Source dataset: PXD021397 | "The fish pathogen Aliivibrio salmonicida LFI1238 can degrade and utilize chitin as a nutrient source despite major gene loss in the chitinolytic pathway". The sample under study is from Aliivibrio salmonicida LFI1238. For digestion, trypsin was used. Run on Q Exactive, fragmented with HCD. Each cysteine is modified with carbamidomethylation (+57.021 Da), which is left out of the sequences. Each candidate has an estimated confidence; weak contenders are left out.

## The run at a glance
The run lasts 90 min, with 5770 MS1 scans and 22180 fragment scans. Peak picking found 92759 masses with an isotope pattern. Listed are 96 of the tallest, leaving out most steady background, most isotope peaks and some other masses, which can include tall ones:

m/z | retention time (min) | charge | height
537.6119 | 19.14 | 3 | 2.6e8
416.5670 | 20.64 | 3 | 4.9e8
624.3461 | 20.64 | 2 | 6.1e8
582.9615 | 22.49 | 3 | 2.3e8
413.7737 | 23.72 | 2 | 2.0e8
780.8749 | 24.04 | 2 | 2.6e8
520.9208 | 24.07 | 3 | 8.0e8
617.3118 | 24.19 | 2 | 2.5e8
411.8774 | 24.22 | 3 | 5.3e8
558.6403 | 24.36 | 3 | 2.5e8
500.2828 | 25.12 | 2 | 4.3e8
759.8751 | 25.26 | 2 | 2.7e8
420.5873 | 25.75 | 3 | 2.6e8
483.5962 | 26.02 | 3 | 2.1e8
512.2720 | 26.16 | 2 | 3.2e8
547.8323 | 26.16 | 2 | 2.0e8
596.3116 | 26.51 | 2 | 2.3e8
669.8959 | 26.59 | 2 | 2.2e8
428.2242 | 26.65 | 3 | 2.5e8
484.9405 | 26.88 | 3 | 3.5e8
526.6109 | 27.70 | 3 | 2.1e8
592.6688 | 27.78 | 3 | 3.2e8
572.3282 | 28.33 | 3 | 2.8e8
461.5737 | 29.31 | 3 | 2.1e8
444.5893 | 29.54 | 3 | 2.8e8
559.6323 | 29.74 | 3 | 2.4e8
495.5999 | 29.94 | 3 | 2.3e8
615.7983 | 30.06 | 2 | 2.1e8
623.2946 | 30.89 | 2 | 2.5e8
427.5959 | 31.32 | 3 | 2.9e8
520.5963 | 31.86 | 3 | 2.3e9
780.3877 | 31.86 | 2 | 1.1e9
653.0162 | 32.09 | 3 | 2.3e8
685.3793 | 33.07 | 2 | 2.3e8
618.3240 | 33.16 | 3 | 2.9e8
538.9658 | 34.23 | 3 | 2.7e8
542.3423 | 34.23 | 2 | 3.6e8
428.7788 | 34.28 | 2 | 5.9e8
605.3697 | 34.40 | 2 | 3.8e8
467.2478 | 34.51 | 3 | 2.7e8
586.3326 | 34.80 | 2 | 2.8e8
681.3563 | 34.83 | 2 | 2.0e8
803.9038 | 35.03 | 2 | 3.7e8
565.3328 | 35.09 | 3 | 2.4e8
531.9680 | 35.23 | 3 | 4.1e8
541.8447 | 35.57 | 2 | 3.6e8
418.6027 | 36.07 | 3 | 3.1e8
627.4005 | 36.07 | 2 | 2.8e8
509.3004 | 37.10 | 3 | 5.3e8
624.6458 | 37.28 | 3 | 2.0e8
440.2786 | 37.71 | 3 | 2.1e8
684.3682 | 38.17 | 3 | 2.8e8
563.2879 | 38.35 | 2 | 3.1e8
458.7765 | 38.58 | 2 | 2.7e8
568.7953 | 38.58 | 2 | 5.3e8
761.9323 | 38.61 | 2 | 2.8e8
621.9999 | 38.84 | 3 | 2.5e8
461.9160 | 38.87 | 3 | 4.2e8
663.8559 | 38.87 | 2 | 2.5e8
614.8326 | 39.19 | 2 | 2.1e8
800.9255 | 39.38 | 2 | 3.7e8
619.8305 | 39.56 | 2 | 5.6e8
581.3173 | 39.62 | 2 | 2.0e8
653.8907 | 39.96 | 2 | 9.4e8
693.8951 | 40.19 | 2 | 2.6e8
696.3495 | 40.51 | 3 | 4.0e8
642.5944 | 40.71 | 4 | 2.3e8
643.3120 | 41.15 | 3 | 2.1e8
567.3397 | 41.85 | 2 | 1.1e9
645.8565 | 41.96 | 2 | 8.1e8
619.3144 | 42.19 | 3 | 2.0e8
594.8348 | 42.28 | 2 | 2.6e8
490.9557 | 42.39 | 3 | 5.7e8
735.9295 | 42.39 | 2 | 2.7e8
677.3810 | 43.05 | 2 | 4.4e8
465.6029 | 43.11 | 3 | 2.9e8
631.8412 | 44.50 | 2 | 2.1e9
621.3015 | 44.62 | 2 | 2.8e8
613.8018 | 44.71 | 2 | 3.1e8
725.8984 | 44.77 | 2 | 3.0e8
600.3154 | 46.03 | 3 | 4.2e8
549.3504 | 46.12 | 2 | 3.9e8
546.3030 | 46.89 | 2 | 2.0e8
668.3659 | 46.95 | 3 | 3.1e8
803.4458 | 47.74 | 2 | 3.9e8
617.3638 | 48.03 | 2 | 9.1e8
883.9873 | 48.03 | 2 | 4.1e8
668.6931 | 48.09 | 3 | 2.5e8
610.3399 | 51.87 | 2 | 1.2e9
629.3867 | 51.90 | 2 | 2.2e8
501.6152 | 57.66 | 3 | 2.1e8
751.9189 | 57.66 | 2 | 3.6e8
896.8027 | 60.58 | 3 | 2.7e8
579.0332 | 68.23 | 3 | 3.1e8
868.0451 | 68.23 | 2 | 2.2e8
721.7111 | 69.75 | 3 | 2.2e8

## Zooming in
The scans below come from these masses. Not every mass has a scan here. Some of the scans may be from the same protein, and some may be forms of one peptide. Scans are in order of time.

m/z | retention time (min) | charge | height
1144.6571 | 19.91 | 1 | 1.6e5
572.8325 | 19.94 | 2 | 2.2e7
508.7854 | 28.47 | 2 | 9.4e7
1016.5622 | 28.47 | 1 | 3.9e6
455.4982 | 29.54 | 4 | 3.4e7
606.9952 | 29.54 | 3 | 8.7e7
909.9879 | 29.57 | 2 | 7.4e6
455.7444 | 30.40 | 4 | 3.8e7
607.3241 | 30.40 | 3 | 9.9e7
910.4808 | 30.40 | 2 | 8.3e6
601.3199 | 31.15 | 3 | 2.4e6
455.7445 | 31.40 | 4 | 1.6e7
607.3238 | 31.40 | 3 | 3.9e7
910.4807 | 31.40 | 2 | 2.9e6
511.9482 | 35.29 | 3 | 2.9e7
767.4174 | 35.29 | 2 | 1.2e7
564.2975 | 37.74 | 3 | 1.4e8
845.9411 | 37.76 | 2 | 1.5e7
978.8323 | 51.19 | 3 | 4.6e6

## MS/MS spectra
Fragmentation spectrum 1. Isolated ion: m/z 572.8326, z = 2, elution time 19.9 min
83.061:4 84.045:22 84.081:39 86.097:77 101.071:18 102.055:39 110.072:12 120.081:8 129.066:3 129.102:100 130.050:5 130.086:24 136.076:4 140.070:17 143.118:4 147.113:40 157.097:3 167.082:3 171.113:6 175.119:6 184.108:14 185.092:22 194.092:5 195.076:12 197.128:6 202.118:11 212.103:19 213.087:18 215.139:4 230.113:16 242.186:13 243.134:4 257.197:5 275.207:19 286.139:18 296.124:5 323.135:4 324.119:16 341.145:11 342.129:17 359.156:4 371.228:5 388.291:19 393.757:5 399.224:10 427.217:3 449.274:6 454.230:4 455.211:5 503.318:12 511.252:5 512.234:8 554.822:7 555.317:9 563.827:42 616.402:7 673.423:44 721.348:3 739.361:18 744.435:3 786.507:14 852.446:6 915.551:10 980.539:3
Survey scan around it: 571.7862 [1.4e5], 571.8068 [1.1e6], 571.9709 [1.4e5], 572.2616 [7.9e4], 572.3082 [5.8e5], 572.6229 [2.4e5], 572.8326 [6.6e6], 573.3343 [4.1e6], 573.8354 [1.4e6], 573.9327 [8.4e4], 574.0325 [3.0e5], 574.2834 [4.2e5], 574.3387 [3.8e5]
ID: QTELGLDLKK (firm, 99%)
Matched peaks: 84.05 (immonium E-H2O), 84.08 (immonium K-NH3), 86.10 (immonium L/I), 101.07 (a1), 102.06 (immonium E), 129.10 (y1-H2O), 130.09 (y1-NH3), 143.12 (LG-CO internal), 147.11 (y1), 171.11 (LG internal), 202.12 (a2), 212.10 (b2-H2O), 213.09 (b2-NH3), 215.14 (EL-CO internal), 230.11 (b2), 242.19 (LK internal), 243.13 (EL internal), 257.20 (y2-H2O), 275.21 (y2), 286.14 (GLD internal), 341.15 (b3-H2O), 342.13 (b3-NH3), 359.16 (b3), 388.29 (y3), 393.76 (y7^2), 399.22 (LGLD internal), 449.27 (y8-H2O^2), 454.23 (b4-H2O), 455.21 (b4-NH3), 503.32 (y4), 511.25 (b5-H2O), 512.23 (b5-NH3), 563.83 (p-H2O^2), 616.40 (y5), 673.42 (y6), 739.36 (b7-H2O), 786.51 (y7), 852.45 (b8-H2O), 915.55 (y8), 980.54 (b9-H2O)

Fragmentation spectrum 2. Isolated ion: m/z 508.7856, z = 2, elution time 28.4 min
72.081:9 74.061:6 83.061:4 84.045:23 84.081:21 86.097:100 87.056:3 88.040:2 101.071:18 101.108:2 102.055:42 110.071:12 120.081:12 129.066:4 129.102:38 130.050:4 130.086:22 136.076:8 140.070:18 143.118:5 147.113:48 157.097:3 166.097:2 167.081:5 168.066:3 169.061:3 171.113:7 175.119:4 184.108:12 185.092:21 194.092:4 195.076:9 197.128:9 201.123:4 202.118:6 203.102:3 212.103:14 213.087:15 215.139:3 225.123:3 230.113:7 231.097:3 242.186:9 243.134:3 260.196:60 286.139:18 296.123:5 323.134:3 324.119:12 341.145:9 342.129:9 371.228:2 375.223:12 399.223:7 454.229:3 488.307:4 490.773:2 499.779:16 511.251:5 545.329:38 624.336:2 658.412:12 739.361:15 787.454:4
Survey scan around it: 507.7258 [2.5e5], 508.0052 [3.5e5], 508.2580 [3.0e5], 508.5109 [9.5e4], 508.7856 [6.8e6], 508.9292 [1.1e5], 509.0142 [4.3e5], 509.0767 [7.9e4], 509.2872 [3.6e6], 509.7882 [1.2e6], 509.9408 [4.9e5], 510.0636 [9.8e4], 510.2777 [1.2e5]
Against scan 1, the neutral mass is about 128.09 Da lighter. The peaks in common include scan 1's b2 and y1. Shifted by that mass: that scan's y3 to 260.20 (y2 here), y4 to 375.22 (y3 here), y5 to 488.31 (y4 here), y6 to 545.33 (y5 here), y7 to 658.41 (y6 here).
ID: QTELGLDLK (firm, 99%)
Matched peaks: 74.06 (immonium T), 84.05 (immonium E-H2O), 84.08 (immonium K-NH3), 86.10 (immonium L/I), 88.04 (immonium D), 101.07 (a1), 101.11 (immonium K), 102.06 (immonium E), 129.10 (y1-H2O), 130.09 (y1-NH3), 143.12 (LG-CO internal), 147.11 (y1), 171.11 (LG internal), 202.12 (a2), 203.10 (TE-CO internal), 212.10 (b2-H2O), 213.09 (b2-NH3), 215.14 (EL-CO internal), 225.12 (EL-H2O internal), 230.11 (b2), 231.10 (TE internal), 242.19 (y2-H2O), 243.13 (EL internal), 260.20 (y2), 286.14 (GLD internal), 341.15 (b3-H2O), 342.13 (b3-NH3), 375.22 (y3), 399.22 (LGLD internal), 454.23 (b4-H2O), 488.31 (y4), 499.78 (p-H2O^2), 511.25 (b5-H2O), 545.33 (y5), 624.34 (b6-H2O), 658.41 (y6), 739.36 (b7-H2O), 787.45 (y7)

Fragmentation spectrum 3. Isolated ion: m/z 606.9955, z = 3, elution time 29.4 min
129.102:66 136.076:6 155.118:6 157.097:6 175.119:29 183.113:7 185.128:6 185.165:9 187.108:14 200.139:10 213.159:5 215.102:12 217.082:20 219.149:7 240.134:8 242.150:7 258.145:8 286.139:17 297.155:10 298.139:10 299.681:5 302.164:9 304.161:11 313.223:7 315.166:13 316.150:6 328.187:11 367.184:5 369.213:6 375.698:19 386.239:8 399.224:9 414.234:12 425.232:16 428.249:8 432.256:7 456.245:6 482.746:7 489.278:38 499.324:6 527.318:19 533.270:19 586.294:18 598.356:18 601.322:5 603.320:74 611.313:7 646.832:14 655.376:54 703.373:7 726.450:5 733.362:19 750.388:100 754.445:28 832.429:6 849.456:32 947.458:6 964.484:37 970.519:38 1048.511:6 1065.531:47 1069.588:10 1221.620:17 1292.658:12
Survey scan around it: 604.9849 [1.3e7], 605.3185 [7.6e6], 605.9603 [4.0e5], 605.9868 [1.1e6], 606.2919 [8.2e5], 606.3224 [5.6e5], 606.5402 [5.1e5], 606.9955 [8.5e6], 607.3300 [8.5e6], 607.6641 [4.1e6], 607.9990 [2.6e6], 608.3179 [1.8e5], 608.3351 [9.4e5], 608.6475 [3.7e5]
ID: KADVLAGVTDVFNGKER (firm, 99%)
Matched peaks: 129.10 (GV-CO internal), 157.10 (GV internal), 175.12 (y1), 183.11 (b2-NH3), 185.13 (LA internal), 185.17 (VL-CO internal), 187.11 (DV-CO internal), 200.14 (b2), 213.16 (VL internal), 215.10 (DV internal), 217.08 (TD internal), 240.13 (KE-H2O internal), 242.15 (LAG internal), 258.15 (KE internal), 286.14 (ADV internal), 297.16 (b3-H2O), 298.14 (b3-NH3), 299.68 (b6^2), 302.16 (y5^2), 304.16 (y2), 315.17 (b3), 316.15 (VTD internal), 328.19 (DVL internal), 367.18 (y6-NH3^2), 369.21 (b8-NH3^2), 375.70 (y6^2), 386.24 (a4), 399.22 (ADVL internal), 414.23 (b4), 425.23 (y7^2), 428.25 (b9^2), 432.26 (y3), 482.75 (y8^2), 489.28 (y4), 499.32 (a5), 527.32 (b5), 533.27 (y9^2), 586.29 (y5-NH3), 598.36 (b6), 601.32 (p-NH3^3), 603.32 (y5), 611.31 (y11^2), 646.83 (y12^2), 655.38 (b7), 703.37 (y13^2), 726.45 (a8), 733.36 (y6-NH3), 750.39 (y6), 754.45 (b8), 832.43 (y7-NH3), 849.46 (y7), 947.46 (y8-NH3), 964.48 (y8), 970.52 (b10), 1048.51 (y9-NH3), 1065.53 (y9), 1069.59 (b11), 1221.62 (y11), 1292.66 (y12)

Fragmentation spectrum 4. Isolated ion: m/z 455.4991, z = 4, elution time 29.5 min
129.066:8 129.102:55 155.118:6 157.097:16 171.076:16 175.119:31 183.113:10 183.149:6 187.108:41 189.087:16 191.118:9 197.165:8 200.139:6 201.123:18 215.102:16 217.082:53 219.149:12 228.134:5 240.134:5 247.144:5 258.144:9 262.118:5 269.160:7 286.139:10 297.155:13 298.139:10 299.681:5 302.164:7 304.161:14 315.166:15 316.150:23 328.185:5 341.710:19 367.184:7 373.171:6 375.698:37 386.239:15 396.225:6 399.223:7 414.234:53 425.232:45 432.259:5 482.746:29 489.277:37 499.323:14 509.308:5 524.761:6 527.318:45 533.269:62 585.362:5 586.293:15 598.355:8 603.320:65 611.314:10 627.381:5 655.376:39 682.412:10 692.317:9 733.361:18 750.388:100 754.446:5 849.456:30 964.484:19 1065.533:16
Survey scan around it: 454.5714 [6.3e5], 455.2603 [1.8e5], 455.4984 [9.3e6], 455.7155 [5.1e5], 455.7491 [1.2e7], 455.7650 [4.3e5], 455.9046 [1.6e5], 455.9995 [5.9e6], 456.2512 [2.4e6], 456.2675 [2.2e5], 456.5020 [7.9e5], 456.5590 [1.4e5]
The same neutral mass as scan 3, at another charge and at about the same time. Shared peaks include scan 3's y6^2, y7, y7^2, y8, y8^2, y9, y9^2 and y11^2.
ID: KADVLAGVTDVFNGKER (firm, 99%)
Matched peaks: 129.07 (AG internal), 129.10 (GV-CO internal), 157.10 (GV internal), 175.12 (y1), 183.11 (b2-NH3), 187.11 (DV-CO internal), 189.09 (TD-CO internal), 200.14 (b2), 201.12 (VT internal), 215.10 (DV internal), 217.08 (TD internal), 219.15 (VF-CO internal), 228.13 (AGV internal), 240.13 (KE-H2O internal), 247.14 (VF internal), 258.14 (KE internal), 262.12 (FN internal), 286.14 (ADV internal), 297.16 (b3-H2O), 298.14 (b3-NH3), 299.68 (b6^2), 302.16 (y5^2), 304.16 (y2), 315.17 (b3), 316.15 (VTD internal), 328.19 (DVL internal), 367.18 (y6-NH3^2), 373.17 (GVTD internal), 375.70 (y6^2), 386.24 (a4), 396.23 (b4-H2O), 399.22 (ADVL internal), 414.23 (b4), 425.23 (y7^2), 432.26 (y3), 482.75 (y8^2), 489.28 (y4), 499.32 (a5), 509.31 (b5-H2O), 524.76 (y9-NH3^2), 527.32 (b5), 533.27 (y9^2), 586.29 (y5-NH3), 598.36 (b6), 603.32 (y5), 611.31 (y11^2), 627.38 (a7), 655.38 (b7), 733.36 (y6-NH3), 750.39 (y6), 754.45 (b8), 849.46 (y7), 964.48 (y8), 1065.53 (y9)

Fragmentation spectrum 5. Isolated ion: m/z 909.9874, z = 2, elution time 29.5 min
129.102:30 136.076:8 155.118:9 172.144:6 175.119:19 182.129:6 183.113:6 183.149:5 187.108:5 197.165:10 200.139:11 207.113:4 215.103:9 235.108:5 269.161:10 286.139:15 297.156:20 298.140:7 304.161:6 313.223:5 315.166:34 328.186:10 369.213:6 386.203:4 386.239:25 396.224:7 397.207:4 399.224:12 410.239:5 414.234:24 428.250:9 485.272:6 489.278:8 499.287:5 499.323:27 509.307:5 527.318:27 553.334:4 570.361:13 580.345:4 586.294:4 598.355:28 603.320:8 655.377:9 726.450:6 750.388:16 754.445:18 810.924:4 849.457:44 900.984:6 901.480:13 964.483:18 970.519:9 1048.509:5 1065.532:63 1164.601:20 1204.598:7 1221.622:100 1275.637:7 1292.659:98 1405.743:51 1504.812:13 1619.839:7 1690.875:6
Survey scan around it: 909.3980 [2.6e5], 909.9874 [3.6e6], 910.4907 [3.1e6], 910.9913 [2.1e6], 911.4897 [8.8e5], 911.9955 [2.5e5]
Same neutral mass as scan 3, at another charge and at about the same time. Recurring here: that scan's y4, y5, y6, y7, y8, y9, y11 and y12.
ID: KADVLAGVTDVFNGKER (firm, 99%)
Matched peaks: 172.14 (a2), 175.12 (y1), 182.13 (b2-H2O), 183.11 (b2-NH3), 187.11 (DV-CO internal), 200.14 (b2), 215.10 (DV internal), 286.14 (ADV internal), 297.16 (b3-H2O), 298.14 (b3-NH3), 304.16 (y2), 315.17 (b3), 328.19 (DVL internal), 369.21 (b8-NH3^2), 386.24 (a4), 396.22 (b4-H2O), 397.21 (b4-NH3), 399.22 (ADVL internal), 414.23 (b4), 428.25 (b9^2), 489.28 (y4), 499.32 (a5), 509.31 (b5-H2O), 527.32 (b5), 570.36 (a6), 580.35 (b6-H2O), 586.29 (y5-NH3), 598.36 (b6), 603.32 (y5), 655.38 (b7), 726.45 (a8), 750.39 (y6), 754.45 (b8), 849.46 (y7), 900.98 (p-H2O^2), 901.48 (p-NH3^2), 964.48 (y8), 970.52 (b10), 1048.51 (y9-NH3), 1065.53 (y9), 1164.60 (y10), 1204.60 (y11-NH3), 1221.62 (y11), 1275.64 (y12-NH3), 1292.66 (y12), 1405.74 (y13), 1504.81 (y14), 1619.84 (y15), 1690.88 (y16)

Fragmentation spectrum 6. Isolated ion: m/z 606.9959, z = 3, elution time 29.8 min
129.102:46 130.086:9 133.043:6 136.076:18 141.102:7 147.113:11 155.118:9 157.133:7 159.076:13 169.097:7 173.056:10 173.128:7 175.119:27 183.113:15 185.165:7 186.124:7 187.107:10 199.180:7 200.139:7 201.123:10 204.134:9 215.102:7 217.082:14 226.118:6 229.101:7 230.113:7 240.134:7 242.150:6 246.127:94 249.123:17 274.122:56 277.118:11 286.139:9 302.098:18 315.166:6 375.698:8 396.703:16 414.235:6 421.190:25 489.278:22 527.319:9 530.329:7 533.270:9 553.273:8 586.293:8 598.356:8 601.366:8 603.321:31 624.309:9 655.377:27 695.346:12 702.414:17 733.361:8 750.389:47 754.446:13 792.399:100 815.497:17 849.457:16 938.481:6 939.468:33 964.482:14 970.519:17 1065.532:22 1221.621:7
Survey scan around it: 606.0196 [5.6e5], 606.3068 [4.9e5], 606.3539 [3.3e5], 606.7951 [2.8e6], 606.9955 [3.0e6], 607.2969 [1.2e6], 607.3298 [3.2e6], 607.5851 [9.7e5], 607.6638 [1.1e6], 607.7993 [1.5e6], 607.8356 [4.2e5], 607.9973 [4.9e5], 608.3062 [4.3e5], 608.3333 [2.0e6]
Same precursor as scan 3 and at about the same time. Recurring here: that scan's y5, y6, y6^2, y7, y8, y9, y9^2 and y11.
ID: KADVLAGVTDVFNGKER (firm, 99%)
Matched peaks: 175.12 (y1), 183.11 (b2-NH3), 200.14 (b2), 242.15 (LAG internal), 286.14 (ADV internal), 315.17 (b3), 375.70 (y6^2), 414.24 (b4), 489.28 (y4), 527.32 (b5), 533.27 (y9^2), 586.29 (y5-NH3), 598.36 (b6), 603.32 (y5), 655.38 (b7), 733.36 (y6-NH3), 750.39 (y6), 754.45 (b8), 849.46 (y7), 964.48 (y8), 970.52 (b10), 1065.53 (y9), 1221.62 (y11)

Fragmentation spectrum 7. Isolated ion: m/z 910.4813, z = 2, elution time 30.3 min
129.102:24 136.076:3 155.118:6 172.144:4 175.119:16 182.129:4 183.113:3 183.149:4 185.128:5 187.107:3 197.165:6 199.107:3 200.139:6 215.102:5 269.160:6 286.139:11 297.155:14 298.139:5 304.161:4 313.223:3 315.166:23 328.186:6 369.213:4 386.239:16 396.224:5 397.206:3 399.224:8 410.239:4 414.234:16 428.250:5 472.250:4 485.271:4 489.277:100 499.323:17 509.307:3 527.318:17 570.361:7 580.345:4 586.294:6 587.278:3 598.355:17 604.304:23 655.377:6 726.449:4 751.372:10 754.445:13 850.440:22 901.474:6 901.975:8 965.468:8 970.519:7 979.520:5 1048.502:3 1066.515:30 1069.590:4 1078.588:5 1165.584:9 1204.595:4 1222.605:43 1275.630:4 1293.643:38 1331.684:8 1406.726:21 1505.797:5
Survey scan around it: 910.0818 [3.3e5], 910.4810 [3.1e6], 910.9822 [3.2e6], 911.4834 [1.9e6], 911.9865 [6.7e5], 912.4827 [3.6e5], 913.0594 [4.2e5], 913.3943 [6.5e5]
Against scan 4, this peptide measures about 0.98 Da heavier. Recurring here: that scan's b4, b5, b6, b7, b8, y1, y2 and y4. Moved by the same mass: scan 4's y5 to 604.30, y6 to 751.37, y7 to 850.44, y8 to 965.47, y9 to 1066.52.
ID: KADVLAGVTDVFN(deam)GKER (firm, 99%)
Matched peaks: 172.14 (a2), 175.12 (y1), 182.13 (b2-H2O), 183.11 (b2-NH3), 185.13 (LA internal), 187.11 (DV-CO internal), 200.14 (b2), 215.10 (DV internal), 286.14 (ADV internal), 297.16 (b3-H2O), 298.14 (b3-NH3), 304.16 (y2), 315.17 (b3), 328.19 (DVL internal), 369.21 (b8-NH3^2), 386.24 (a4), 396.22 (b4-H2O), 397.21 (b4-NH3), 399.22 (ADVL internal), 414.23 (b4), 428.25 (b9^2), 472.25 (y4-NH3), 489.28 (y4), 499.32 (a5), 509.31 (b5-H2O), 527.32 (b5), 570.36 (a6), 580.35 (b6-H2O), 586.29 (y5-H2O), 587.28 (y5-NH3), 598.36 (b6), 604.30 (y5), 655.38 (b7), 726.45 (a8), 751.37 (y6), 754.45 (b8), 850.44 (y7), 901.47 (p-H2O^2), 901.98 (p-NH3^2), 965.47 (y8), 970.52 (b10), 1048.50 (y9-H2O), 1066.52 (y9), 1069.59 (b11), 1165.58 (y10), 1204.60 (y11-H2O), 1222.61 (y11), 1275.63 (y12-H2O), 1293.64 (y12), 1331.68 (b13), 1406.73 (y13), 1505.80 (y14)

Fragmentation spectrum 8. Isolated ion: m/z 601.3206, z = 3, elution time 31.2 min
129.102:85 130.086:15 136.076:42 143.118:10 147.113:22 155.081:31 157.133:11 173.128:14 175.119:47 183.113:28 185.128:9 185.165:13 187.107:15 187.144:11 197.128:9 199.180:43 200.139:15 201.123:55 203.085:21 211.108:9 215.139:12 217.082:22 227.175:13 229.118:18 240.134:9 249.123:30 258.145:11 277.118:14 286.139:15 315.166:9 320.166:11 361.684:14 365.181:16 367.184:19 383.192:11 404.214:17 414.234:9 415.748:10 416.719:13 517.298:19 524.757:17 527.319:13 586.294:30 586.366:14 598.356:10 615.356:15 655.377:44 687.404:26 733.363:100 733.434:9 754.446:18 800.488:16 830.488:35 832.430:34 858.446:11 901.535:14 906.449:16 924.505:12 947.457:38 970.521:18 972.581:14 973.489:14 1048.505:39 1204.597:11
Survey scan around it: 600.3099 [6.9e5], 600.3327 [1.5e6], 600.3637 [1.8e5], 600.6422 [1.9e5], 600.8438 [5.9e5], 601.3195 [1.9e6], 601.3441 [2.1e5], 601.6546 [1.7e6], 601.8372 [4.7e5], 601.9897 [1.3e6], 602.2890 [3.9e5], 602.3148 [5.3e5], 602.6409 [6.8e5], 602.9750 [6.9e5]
Compared with scan 5, the neutral mass is about 17.02 Da lighter. Shared peaks include scan 5's b3, b4, b5, b6, b7, b8, b10 and y1. Shifted by that mass: that scan's y5 to 586.29, y6 to 733.36, y7 to 832.43, y8 to 947.46, y9 to 1048.51.
ID: KADVLAGVTDVFN(-nh3)GKER (fair, 70%)
Matched peaks: 175.12 (y1), 183.11 (b2-NH3), 200.14 (b2), 240.13 (GVT-H2O internal), 258.15 (GVT internal), 286.14 (ADV internal), 315.17 (b3), 367.18 (y6^2), 414.23 (b4), 416.72 (y7^2), 524.76 (y9^2), 527.32 (b5), 586.29 (y5), 598.36 (b6), 655.38 (b7), 733.36 (y6), 754.45 (b8), 832.43 (y7), 947.46 (y8), 970.52 (b10), 1048.51 (y9), 1204.60 (y11)

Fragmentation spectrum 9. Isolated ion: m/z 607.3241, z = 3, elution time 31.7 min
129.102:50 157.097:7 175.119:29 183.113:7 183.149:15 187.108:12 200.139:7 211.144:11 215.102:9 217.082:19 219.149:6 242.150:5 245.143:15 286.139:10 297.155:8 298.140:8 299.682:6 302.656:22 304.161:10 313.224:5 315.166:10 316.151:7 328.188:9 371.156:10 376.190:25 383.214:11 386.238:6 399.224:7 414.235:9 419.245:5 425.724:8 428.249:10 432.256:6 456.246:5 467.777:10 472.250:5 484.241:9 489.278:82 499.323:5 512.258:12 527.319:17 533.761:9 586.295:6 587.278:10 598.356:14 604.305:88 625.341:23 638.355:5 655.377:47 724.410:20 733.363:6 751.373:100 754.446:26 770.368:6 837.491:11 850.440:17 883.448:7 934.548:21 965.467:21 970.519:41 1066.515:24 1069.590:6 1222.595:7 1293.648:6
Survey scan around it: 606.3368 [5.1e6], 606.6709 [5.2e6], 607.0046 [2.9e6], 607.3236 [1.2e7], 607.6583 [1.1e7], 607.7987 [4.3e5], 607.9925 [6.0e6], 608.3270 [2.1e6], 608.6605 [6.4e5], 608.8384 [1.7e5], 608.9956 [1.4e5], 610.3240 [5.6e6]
The same neutral mass as scan 7, at another charge. The peaks in common include scan 7's y4, y5, y6, y7, y8, y9, y11 and y12.
ID: KADVLAGVTDVFN(deam)GKER (firm, 99%)
Matched peaks: 129.10 (GV-CO internal), 157.10 (GV internal), 175.12 (y1), 183.11 (b2-NH3), 187.11 (DV-CO internal), 200.14 (b2), 215.10 (DV internal), 217.08 (TD internal), 242.15 (LAG internal), 245.14 (y4^2), 286.14 (ADV internal), 297.16 (b3-H2O), 298.14 (b3-NH3), 299.68 (b6^2), 302.66 (y5^2), 304.16 (y2), 315.17 (b3), 316.15 (VTD internal), 328.19 (b7^2), 376.19 (y6^2), 386.24 (a4), 399.22 (ADVL internal), 414.24 (b4), 419.25 (b9-H2O^2), 425.72 (y7^2), 428.25 (b9^2), 432.26 (y3), 472.25 (y4-NH3), 489.28 (y4), 499.32 (a5), 527.32 (b5), 533.76 (y9^2), 586.30 (y5-H2O), 587.28 (y5-NH3), 598.36 (b6), 604.31 (y5), 638.36 (b7-NH3), 655.38 (b7), 733.36 (y6-H2O), 751.37 (y6), 754.45 (b8), 850.44 (y7), 965.47 (y8), 970.52 (b10), 1066.52 (y9), 1069.59 (b11), 1222.60 (y11), 1293.65 (y12)

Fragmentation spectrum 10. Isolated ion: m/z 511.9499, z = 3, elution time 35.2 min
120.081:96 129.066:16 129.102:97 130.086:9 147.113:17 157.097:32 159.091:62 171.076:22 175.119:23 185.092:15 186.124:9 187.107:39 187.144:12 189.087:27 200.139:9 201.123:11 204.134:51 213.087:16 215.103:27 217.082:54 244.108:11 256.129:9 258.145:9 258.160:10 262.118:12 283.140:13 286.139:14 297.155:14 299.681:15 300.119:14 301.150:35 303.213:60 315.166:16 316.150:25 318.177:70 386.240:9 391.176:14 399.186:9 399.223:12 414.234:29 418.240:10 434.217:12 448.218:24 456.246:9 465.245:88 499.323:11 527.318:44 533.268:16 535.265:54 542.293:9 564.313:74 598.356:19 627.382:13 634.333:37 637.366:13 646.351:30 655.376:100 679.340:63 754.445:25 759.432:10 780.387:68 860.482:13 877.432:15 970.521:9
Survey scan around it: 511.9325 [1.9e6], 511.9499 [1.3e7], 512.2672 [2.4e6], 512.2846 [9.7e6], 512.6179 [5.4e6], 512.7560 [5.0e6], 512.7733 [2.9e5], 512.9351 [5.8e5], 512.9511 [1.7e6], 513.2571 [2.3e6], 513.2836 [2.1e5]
Compared with scan 5, this peptide measures about 285.13 Da lighter. The peaks in common include that scan's b2, b3, b4, b5, b6, b7, b8 and b10. Moved by the same mass: that scan's y6 to 465.25 (y4 here), y7 to 564.31 (y5 here), y8 to 679.34 (y6 here), y9 to 780.39 (y7 here).
ID: KADVLAGVTDVFNGK (firm, 99%)
Matched peaks: 120.08 (immonium F), 129.07 (AG internal), 129.10 (y1-H2O), 130.09 (y1-NH3), 147.11 (y1), 157.10 (GV internal), 186.12 (y2-H2O), 187.11 (y2-NH3), 189.09 (TD-CO internal), 200.14 (b2), 201.12 (VT internal), 204.13 (y2), 215.10 (DV internal), 217.08 (TD internal), 258.15 (GVT internal), 262.12 (FN internal), 286.14 (ADV internal), 297.16 (b3-H2O), 299.68 (b6^2), 301.15 (y3-NH3), 315.17 (b3), 316.15 (VTD internal), 318.18 (y3), 386.24 (a4), 399.22 (ADVL internal), 414.23 (b4), 448.22 (y4-NH3), 465.25 (y4), 499.32 (a5), 527.32 (b5), 564.31 (y5), 598.36 (b6), 627.38 (a7), 637.37 (b7-H2O), 655.38 (b7), 679.34 (y6), 754.45 (b8), 780.39 (y7), 970.52 (b10)
Looks chimeric with: SPDVFQTLIDDKR (3+), giving 175.12 (y1), 185.09 (b2), 300.12 (b3), 303.21 (y2), 399.19 (b4), 418.24 (y3), 533.27 (y4), 646.35 (y5), 759.43 (y6), 860.48 (y7)

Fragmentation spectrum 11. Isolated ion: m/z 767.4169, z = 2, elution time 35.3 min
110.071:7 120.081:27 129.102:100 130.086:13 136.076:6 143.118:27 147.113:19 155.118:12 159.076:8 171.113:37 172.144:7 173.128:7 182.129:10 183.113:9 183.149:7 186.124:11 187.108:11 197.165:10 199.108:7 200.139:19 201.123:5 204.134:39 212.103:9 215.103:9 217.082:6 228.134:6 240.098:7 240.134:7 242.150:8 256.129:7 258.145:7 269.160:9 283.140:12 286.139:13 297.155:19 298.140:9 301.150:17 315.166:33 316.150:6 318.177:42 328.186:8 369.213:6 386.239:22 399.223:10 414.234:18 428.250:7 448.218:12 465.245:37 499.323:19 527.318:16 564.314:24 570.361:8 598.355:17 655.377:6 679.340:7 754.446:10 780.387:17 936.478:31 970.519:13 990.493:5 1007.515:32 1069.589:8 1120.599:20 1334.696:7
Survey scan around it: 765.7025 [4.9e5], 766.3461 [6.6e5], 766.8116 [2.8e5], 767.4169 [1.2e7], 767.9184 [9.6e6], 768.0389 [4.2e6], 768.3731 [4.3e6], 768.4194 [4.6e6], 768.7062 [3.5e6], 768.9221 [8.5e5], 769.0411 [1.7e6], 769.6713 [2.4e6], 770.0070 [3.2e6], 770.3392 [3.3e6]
The same neutral mass as scan 10, at another charge and at about the same time. Recurring here: that scan's b10, y1, y2, y3, y4, y5, y6 and y7.
ID: KADVLAGVTDVFNGK (firm, 99%)
Matched peaks: 120.08 (immonium F), 129.10 (y1-H2O), 130.09 (y1-NH3), 147.11 (y1), 172.14 (a2), 173.13 (VT-CO internal), 182.13 (b2-H2O), 183.11 (b2-NH3), 186.12 (y2-H2O), 187.11 (y2-NH3), 200.14 (b2), 201.12 (VT internal), 204.13 (y2), 215.10 (DV internal), 217.08 (TD internal), 228.13 (AGV internal), 240.13 (GVT-H2O internal), 242.15 (LAG internal), 258.15 (GVT internal), 286.14 (ADV internal), 297.16 (b3-H2O), 298.14 (b3-NH3), 301.15 (y3-NH3), 315.17 (b3), 316.15 (VTD internal), 318.18 (y3), 328.19 (DVL internal), 369.21 (b8-NH3^2), 386.24 (a4), 399.22 (ADVL internal), 414.23 (b4), 428.25 (b9^2), 448.22 (y4-NH3), 465.25 (y4), 499.32 (a5), 527.32 (b5), 564.31 (y5), 570.36 (a6), 598.36 (b6), 655.38 (b7), 679.34 (y6), 754.45 (b8), 780.39 (y7), 936.48 (y9), 970.52 (b10), 990.49 (y10-NH3), 1007.52 (y10), 1069.59 (b11), 1120.60 (y11), 1334.70 (y13)

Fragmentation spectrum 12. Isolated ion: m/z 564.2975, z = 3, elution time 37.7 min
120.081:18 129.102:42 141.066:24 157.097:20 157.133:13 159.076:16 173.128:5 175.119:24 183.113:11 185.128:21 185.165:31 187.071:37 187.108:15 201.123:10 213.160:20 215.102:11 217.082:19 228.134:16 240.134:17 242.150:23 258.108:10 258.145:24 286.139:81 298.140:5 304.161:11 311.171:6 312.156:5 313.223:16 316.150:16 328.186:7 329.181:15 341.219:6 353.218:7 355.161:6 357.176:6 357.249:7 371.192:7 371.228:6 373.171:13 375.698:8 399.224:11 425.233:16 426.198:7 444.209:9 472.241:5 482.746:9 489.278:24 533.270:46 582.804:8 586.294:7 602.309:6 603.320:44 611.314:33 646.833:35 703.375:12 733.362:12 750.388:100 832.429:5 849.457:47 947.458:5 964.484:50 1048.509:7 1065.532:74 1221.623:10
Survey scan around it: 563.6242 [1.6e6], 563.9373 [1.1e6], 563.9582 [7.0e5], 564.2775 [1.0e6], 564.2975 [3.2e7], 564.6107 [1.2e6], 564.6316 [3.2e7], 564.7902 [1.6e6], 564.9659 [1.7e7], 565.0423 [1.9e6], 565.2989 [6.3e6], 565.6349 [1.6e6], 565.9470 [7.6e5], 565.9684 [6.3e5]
Against scan 5, this peptide measures about 128.09 Da lighter. Shared peaks include that scan's y2, y4, y5, y6, y7, y8, y9 and y11. Shifted by that mass: scan 5's b3 to 187.07 (b2 here), b4 to 286.14 (b3 here), b5 to 399.22 (b4 here).
ID: ADVLAGVTDVFNGKER (firm, 99%)
Matched peaks: 120.08 (immonium F), 129.10 (GV-CO internal), 157.10 (GV internal), 157.13 (LA-CO internal), 159.08 (a2), 173.13 (VT-CO internal), 175.12 (y1), 183.11 (VT-H2O internal), 185.13 (LA internal), 185.17 (VL-CO internal), 187.07 (b2), 187.11 (DV-CO internal), 201.12 (VT internal), 213.16 (VL internal), 215.10 (DV internal), 217.08 (TD internal), 228.13 (AGV internal), 242.15 (LAG internal), 258.15 (a3), 286.14 (b3), 298.14 (VTD-H2O internal), 304.16 (y2), 316.15 (VTD internal), 328.19 (DVL internal), 329.18 (AGVT internal), 341.22 (VLAG internal), 371.23 (a4), 373.17 (GVTD internal), 375.70 (y6^2), 399.22 (b4), 425.23 (y7^2), 482.75 (y8^2), 489.28 (y4), 533.27 (y9^2), 582.80 (y10^2), 586.29 (y5-NH3), 602.31 (y11-H2O^2), 603.32 (y5), 611.31 (y11^2), 646.83 (y12^2), 703.38 (y13^2), 733.36 (y6-NH3), 750.39 (y6), 832.43 (y7-NH3), 849.46 (y7), 947.46 (y8-NH3), 964.48 (y8), 1048.51 (y9-NH3), 1065.53 (y9), 1221.62 (y11)

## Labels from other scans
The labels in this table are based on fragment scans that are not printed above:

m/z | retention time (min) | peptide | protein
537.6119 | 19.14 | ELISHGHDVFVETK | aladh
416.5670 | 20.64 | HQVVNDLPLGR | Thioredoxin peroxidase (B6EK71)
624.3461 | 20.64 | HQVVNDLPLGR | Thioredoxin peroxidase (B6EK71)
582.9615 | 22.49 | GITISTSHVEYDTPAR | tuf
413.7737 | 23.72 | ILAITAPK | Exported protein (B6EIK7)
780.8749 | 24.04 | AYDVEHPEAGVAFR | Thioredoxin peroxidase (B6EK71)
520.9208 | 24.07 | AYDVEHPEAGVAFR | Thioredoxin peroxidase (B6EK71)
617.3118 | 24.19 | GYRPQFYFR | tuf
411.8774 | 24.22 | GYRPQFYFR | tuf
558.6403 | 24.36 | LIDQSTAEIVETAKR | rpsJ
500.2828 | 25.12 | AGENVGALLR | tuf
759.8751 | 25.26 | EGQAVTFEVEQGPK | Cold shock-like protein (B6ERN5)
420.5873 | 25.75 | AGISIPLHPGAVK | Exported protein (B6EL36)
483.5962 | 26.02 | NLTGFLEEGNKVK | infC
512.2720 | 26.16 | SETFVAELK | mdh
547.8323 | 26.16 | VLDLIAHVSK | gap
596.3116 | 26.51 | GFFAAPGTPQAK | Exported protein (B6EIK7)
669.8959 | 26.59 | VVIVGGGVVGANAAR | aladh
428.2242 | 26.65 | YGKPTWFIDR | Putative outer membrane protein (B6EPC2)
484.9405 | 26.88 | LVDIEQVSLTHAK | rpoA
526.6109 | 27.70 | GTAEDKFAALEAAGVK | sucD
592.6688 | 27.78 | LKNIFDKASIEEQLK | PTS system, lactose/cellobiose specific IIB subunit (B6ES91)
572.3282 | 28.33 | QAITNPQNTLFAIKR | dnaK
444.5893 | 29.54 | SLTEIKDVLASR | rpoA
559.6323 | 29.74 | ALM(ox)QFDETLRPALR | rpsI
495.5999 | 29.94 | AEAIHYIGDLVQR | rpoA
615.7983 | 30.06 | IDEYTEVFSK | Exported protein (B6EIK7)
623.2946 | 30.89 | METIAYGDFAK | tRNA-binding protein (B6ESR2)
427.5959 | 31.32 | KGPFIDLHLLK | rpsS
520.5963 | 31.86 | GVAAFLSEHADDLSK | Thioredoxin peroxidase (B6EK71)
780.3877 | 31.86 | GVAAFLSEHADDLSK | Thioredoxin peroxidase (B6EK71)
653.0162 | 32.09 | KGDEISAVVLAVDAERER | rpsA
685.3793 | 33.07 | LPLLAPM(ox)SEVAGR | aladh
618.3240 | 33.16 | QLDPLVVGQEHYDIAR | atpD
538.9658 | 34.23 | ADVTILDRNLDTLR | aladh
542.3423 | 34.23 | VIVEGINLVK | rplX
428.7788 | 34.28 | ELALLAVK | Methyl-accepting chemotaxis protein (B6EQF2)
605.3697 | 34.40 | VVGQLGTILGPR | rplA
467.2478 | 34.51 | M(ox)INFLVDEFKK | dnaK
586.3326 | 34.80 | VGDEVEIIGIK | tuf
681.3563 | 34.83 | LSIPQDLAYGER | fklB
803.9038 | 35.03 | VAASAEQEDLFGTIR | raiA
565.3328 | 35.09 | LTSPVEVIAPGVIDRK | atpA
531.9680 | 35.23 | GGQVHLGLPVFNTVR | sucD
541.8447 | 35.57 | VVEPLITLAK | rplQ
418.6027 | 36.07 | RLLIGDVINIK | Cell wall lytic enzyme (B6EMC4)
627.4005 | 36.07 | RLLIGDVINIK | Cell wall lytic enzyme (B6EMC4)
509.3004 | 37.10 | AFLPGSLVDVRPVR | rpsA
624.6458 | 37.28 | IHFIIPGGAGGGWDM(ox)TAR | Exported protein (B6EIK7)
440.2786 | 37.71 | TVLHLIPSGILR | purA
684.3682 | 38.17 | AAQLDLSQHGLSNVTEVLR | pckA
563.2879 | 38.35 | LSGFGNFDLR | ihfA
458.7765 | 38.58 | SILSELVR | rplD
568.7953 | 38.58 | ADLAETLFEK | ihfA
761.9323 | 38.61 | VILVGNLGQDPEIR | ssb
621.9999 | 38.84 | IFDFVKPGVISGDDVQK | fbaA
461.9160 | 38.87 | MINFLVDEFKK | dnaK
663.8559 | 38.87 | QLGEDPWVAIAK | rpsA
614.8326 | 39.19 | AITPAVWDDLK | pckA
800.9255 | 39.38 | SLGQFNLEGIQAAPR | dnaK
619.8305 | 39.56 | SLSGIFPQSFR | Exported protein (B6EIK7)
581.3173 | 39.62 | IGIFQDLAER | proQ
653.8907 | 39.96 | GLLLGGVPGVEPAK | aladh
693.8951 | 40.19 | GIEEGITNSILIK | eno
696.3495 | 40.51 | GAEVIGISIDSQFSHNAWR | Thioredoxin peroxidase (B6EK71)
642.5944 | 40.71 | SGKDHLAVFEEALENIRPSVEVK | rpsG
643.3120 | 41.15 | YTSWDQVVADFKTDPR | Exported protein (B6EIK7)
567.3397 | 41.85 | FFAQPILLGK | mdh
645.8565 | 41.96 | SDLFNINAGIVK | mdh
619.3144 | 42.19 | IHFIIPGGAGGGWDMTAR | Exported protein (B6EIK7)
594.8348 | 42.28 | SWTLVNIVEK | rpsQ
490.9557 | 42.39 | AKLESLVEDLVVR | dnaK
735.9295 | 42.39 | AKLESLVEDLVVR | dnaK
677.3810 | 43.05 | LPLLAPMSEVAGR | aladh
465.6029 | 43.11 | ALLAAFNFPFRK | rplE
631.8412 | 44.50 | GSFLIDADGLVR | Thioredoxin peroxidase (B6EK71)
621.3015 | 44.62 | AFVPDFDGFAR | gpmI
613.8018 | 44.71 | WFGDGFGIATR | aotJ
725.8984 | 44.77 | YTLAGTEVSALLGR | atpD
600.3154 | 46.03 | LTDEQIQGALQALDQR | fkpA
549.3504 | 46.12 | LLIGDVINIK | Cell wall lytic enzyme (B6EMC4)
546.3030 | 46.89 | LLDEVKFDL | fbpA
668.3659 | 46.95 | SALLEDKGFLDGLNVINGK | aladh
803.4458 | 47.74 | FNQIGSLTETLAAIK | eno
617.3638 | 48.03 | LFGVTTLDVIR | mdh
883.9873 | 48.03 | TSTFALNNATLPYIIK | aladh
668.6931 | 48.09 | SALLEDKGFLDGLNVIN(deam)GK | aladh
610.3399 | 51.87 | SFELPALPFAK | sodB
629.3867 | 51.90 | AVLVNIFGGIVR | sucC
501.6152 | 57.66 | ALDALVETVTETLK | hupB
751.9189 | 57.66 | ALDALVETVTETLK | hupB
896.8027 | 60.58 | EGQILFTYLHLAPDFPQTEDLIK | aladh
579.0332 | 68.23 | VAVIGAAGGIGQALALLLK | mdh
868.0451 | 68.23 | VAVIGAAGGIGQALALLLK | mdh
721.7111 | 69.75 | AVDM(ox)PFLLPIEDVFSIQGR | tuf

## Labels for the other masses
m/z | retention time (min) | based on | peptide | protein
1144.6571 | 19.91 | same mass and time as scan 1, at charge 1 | QTELGLDLKK | fkpA
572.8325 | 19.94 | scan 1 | QTELGLDLKK | fkpA
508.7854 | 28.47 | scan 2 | QTELGLDLK | fkpA
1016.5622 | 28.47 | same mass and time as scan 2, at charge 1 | QTELGLDLK | fkpA
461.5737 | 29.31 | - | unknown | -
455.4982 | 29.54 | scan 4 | KADVLAGVTDVFNGKER | fkpA
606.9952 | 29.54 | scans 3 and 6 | KADVLAGVTDVFNGKER | fkpA
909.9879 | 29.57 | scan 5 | KADVLAGVTDVFNGKER | fkpA
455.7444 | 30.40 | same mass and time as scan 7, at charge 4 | KADVLAGVTDVFN(deam)GKER | fkpA
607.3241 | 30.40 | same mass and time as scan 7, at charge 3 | KADVLAGVTDVFN(deam)GKER | fkpA
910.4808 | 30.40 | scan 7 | KADVLAGVTDVFN(deam)GKER | fkpA
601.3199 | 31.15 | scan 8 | KADVLAGVTDVFN(-nh3)GKER (uncertain) | fkpA, if the peptide is right
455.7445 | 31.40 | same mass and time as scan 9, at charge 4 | KADVLAGVTDVFN(deam)GKER | fkpA
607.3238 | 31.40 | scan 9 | KADVLAGVTDVFN(deam)GKER | fkpA
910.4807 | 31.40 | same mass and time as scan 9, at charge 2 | KADVLAGVTDVFN(deam)GKER | fkpA
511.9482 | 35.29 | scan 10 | KADVLAGVTDVFNGK | fkpA
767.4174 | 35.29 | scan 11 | KADVLAGVTDVFNGK | fkpA
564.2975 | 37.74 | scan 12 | ADVLAGVTDVFNGKER | fkpA
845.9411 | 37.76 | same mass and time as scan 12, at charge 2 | ADVLAGVTDVFNGKER | fkpA
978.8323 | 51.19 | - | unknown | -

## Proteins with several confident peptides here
- Scans 1, 2, 3, 4, 5, 6, 7, 9, 10, 11 and 12: 5 peptides of Peptidyl-prolyl cis-trans isomerase (fkpA, B6EPR0). These scans cover residues 75-100 of its 264 residues. Scan 8 may belong here too.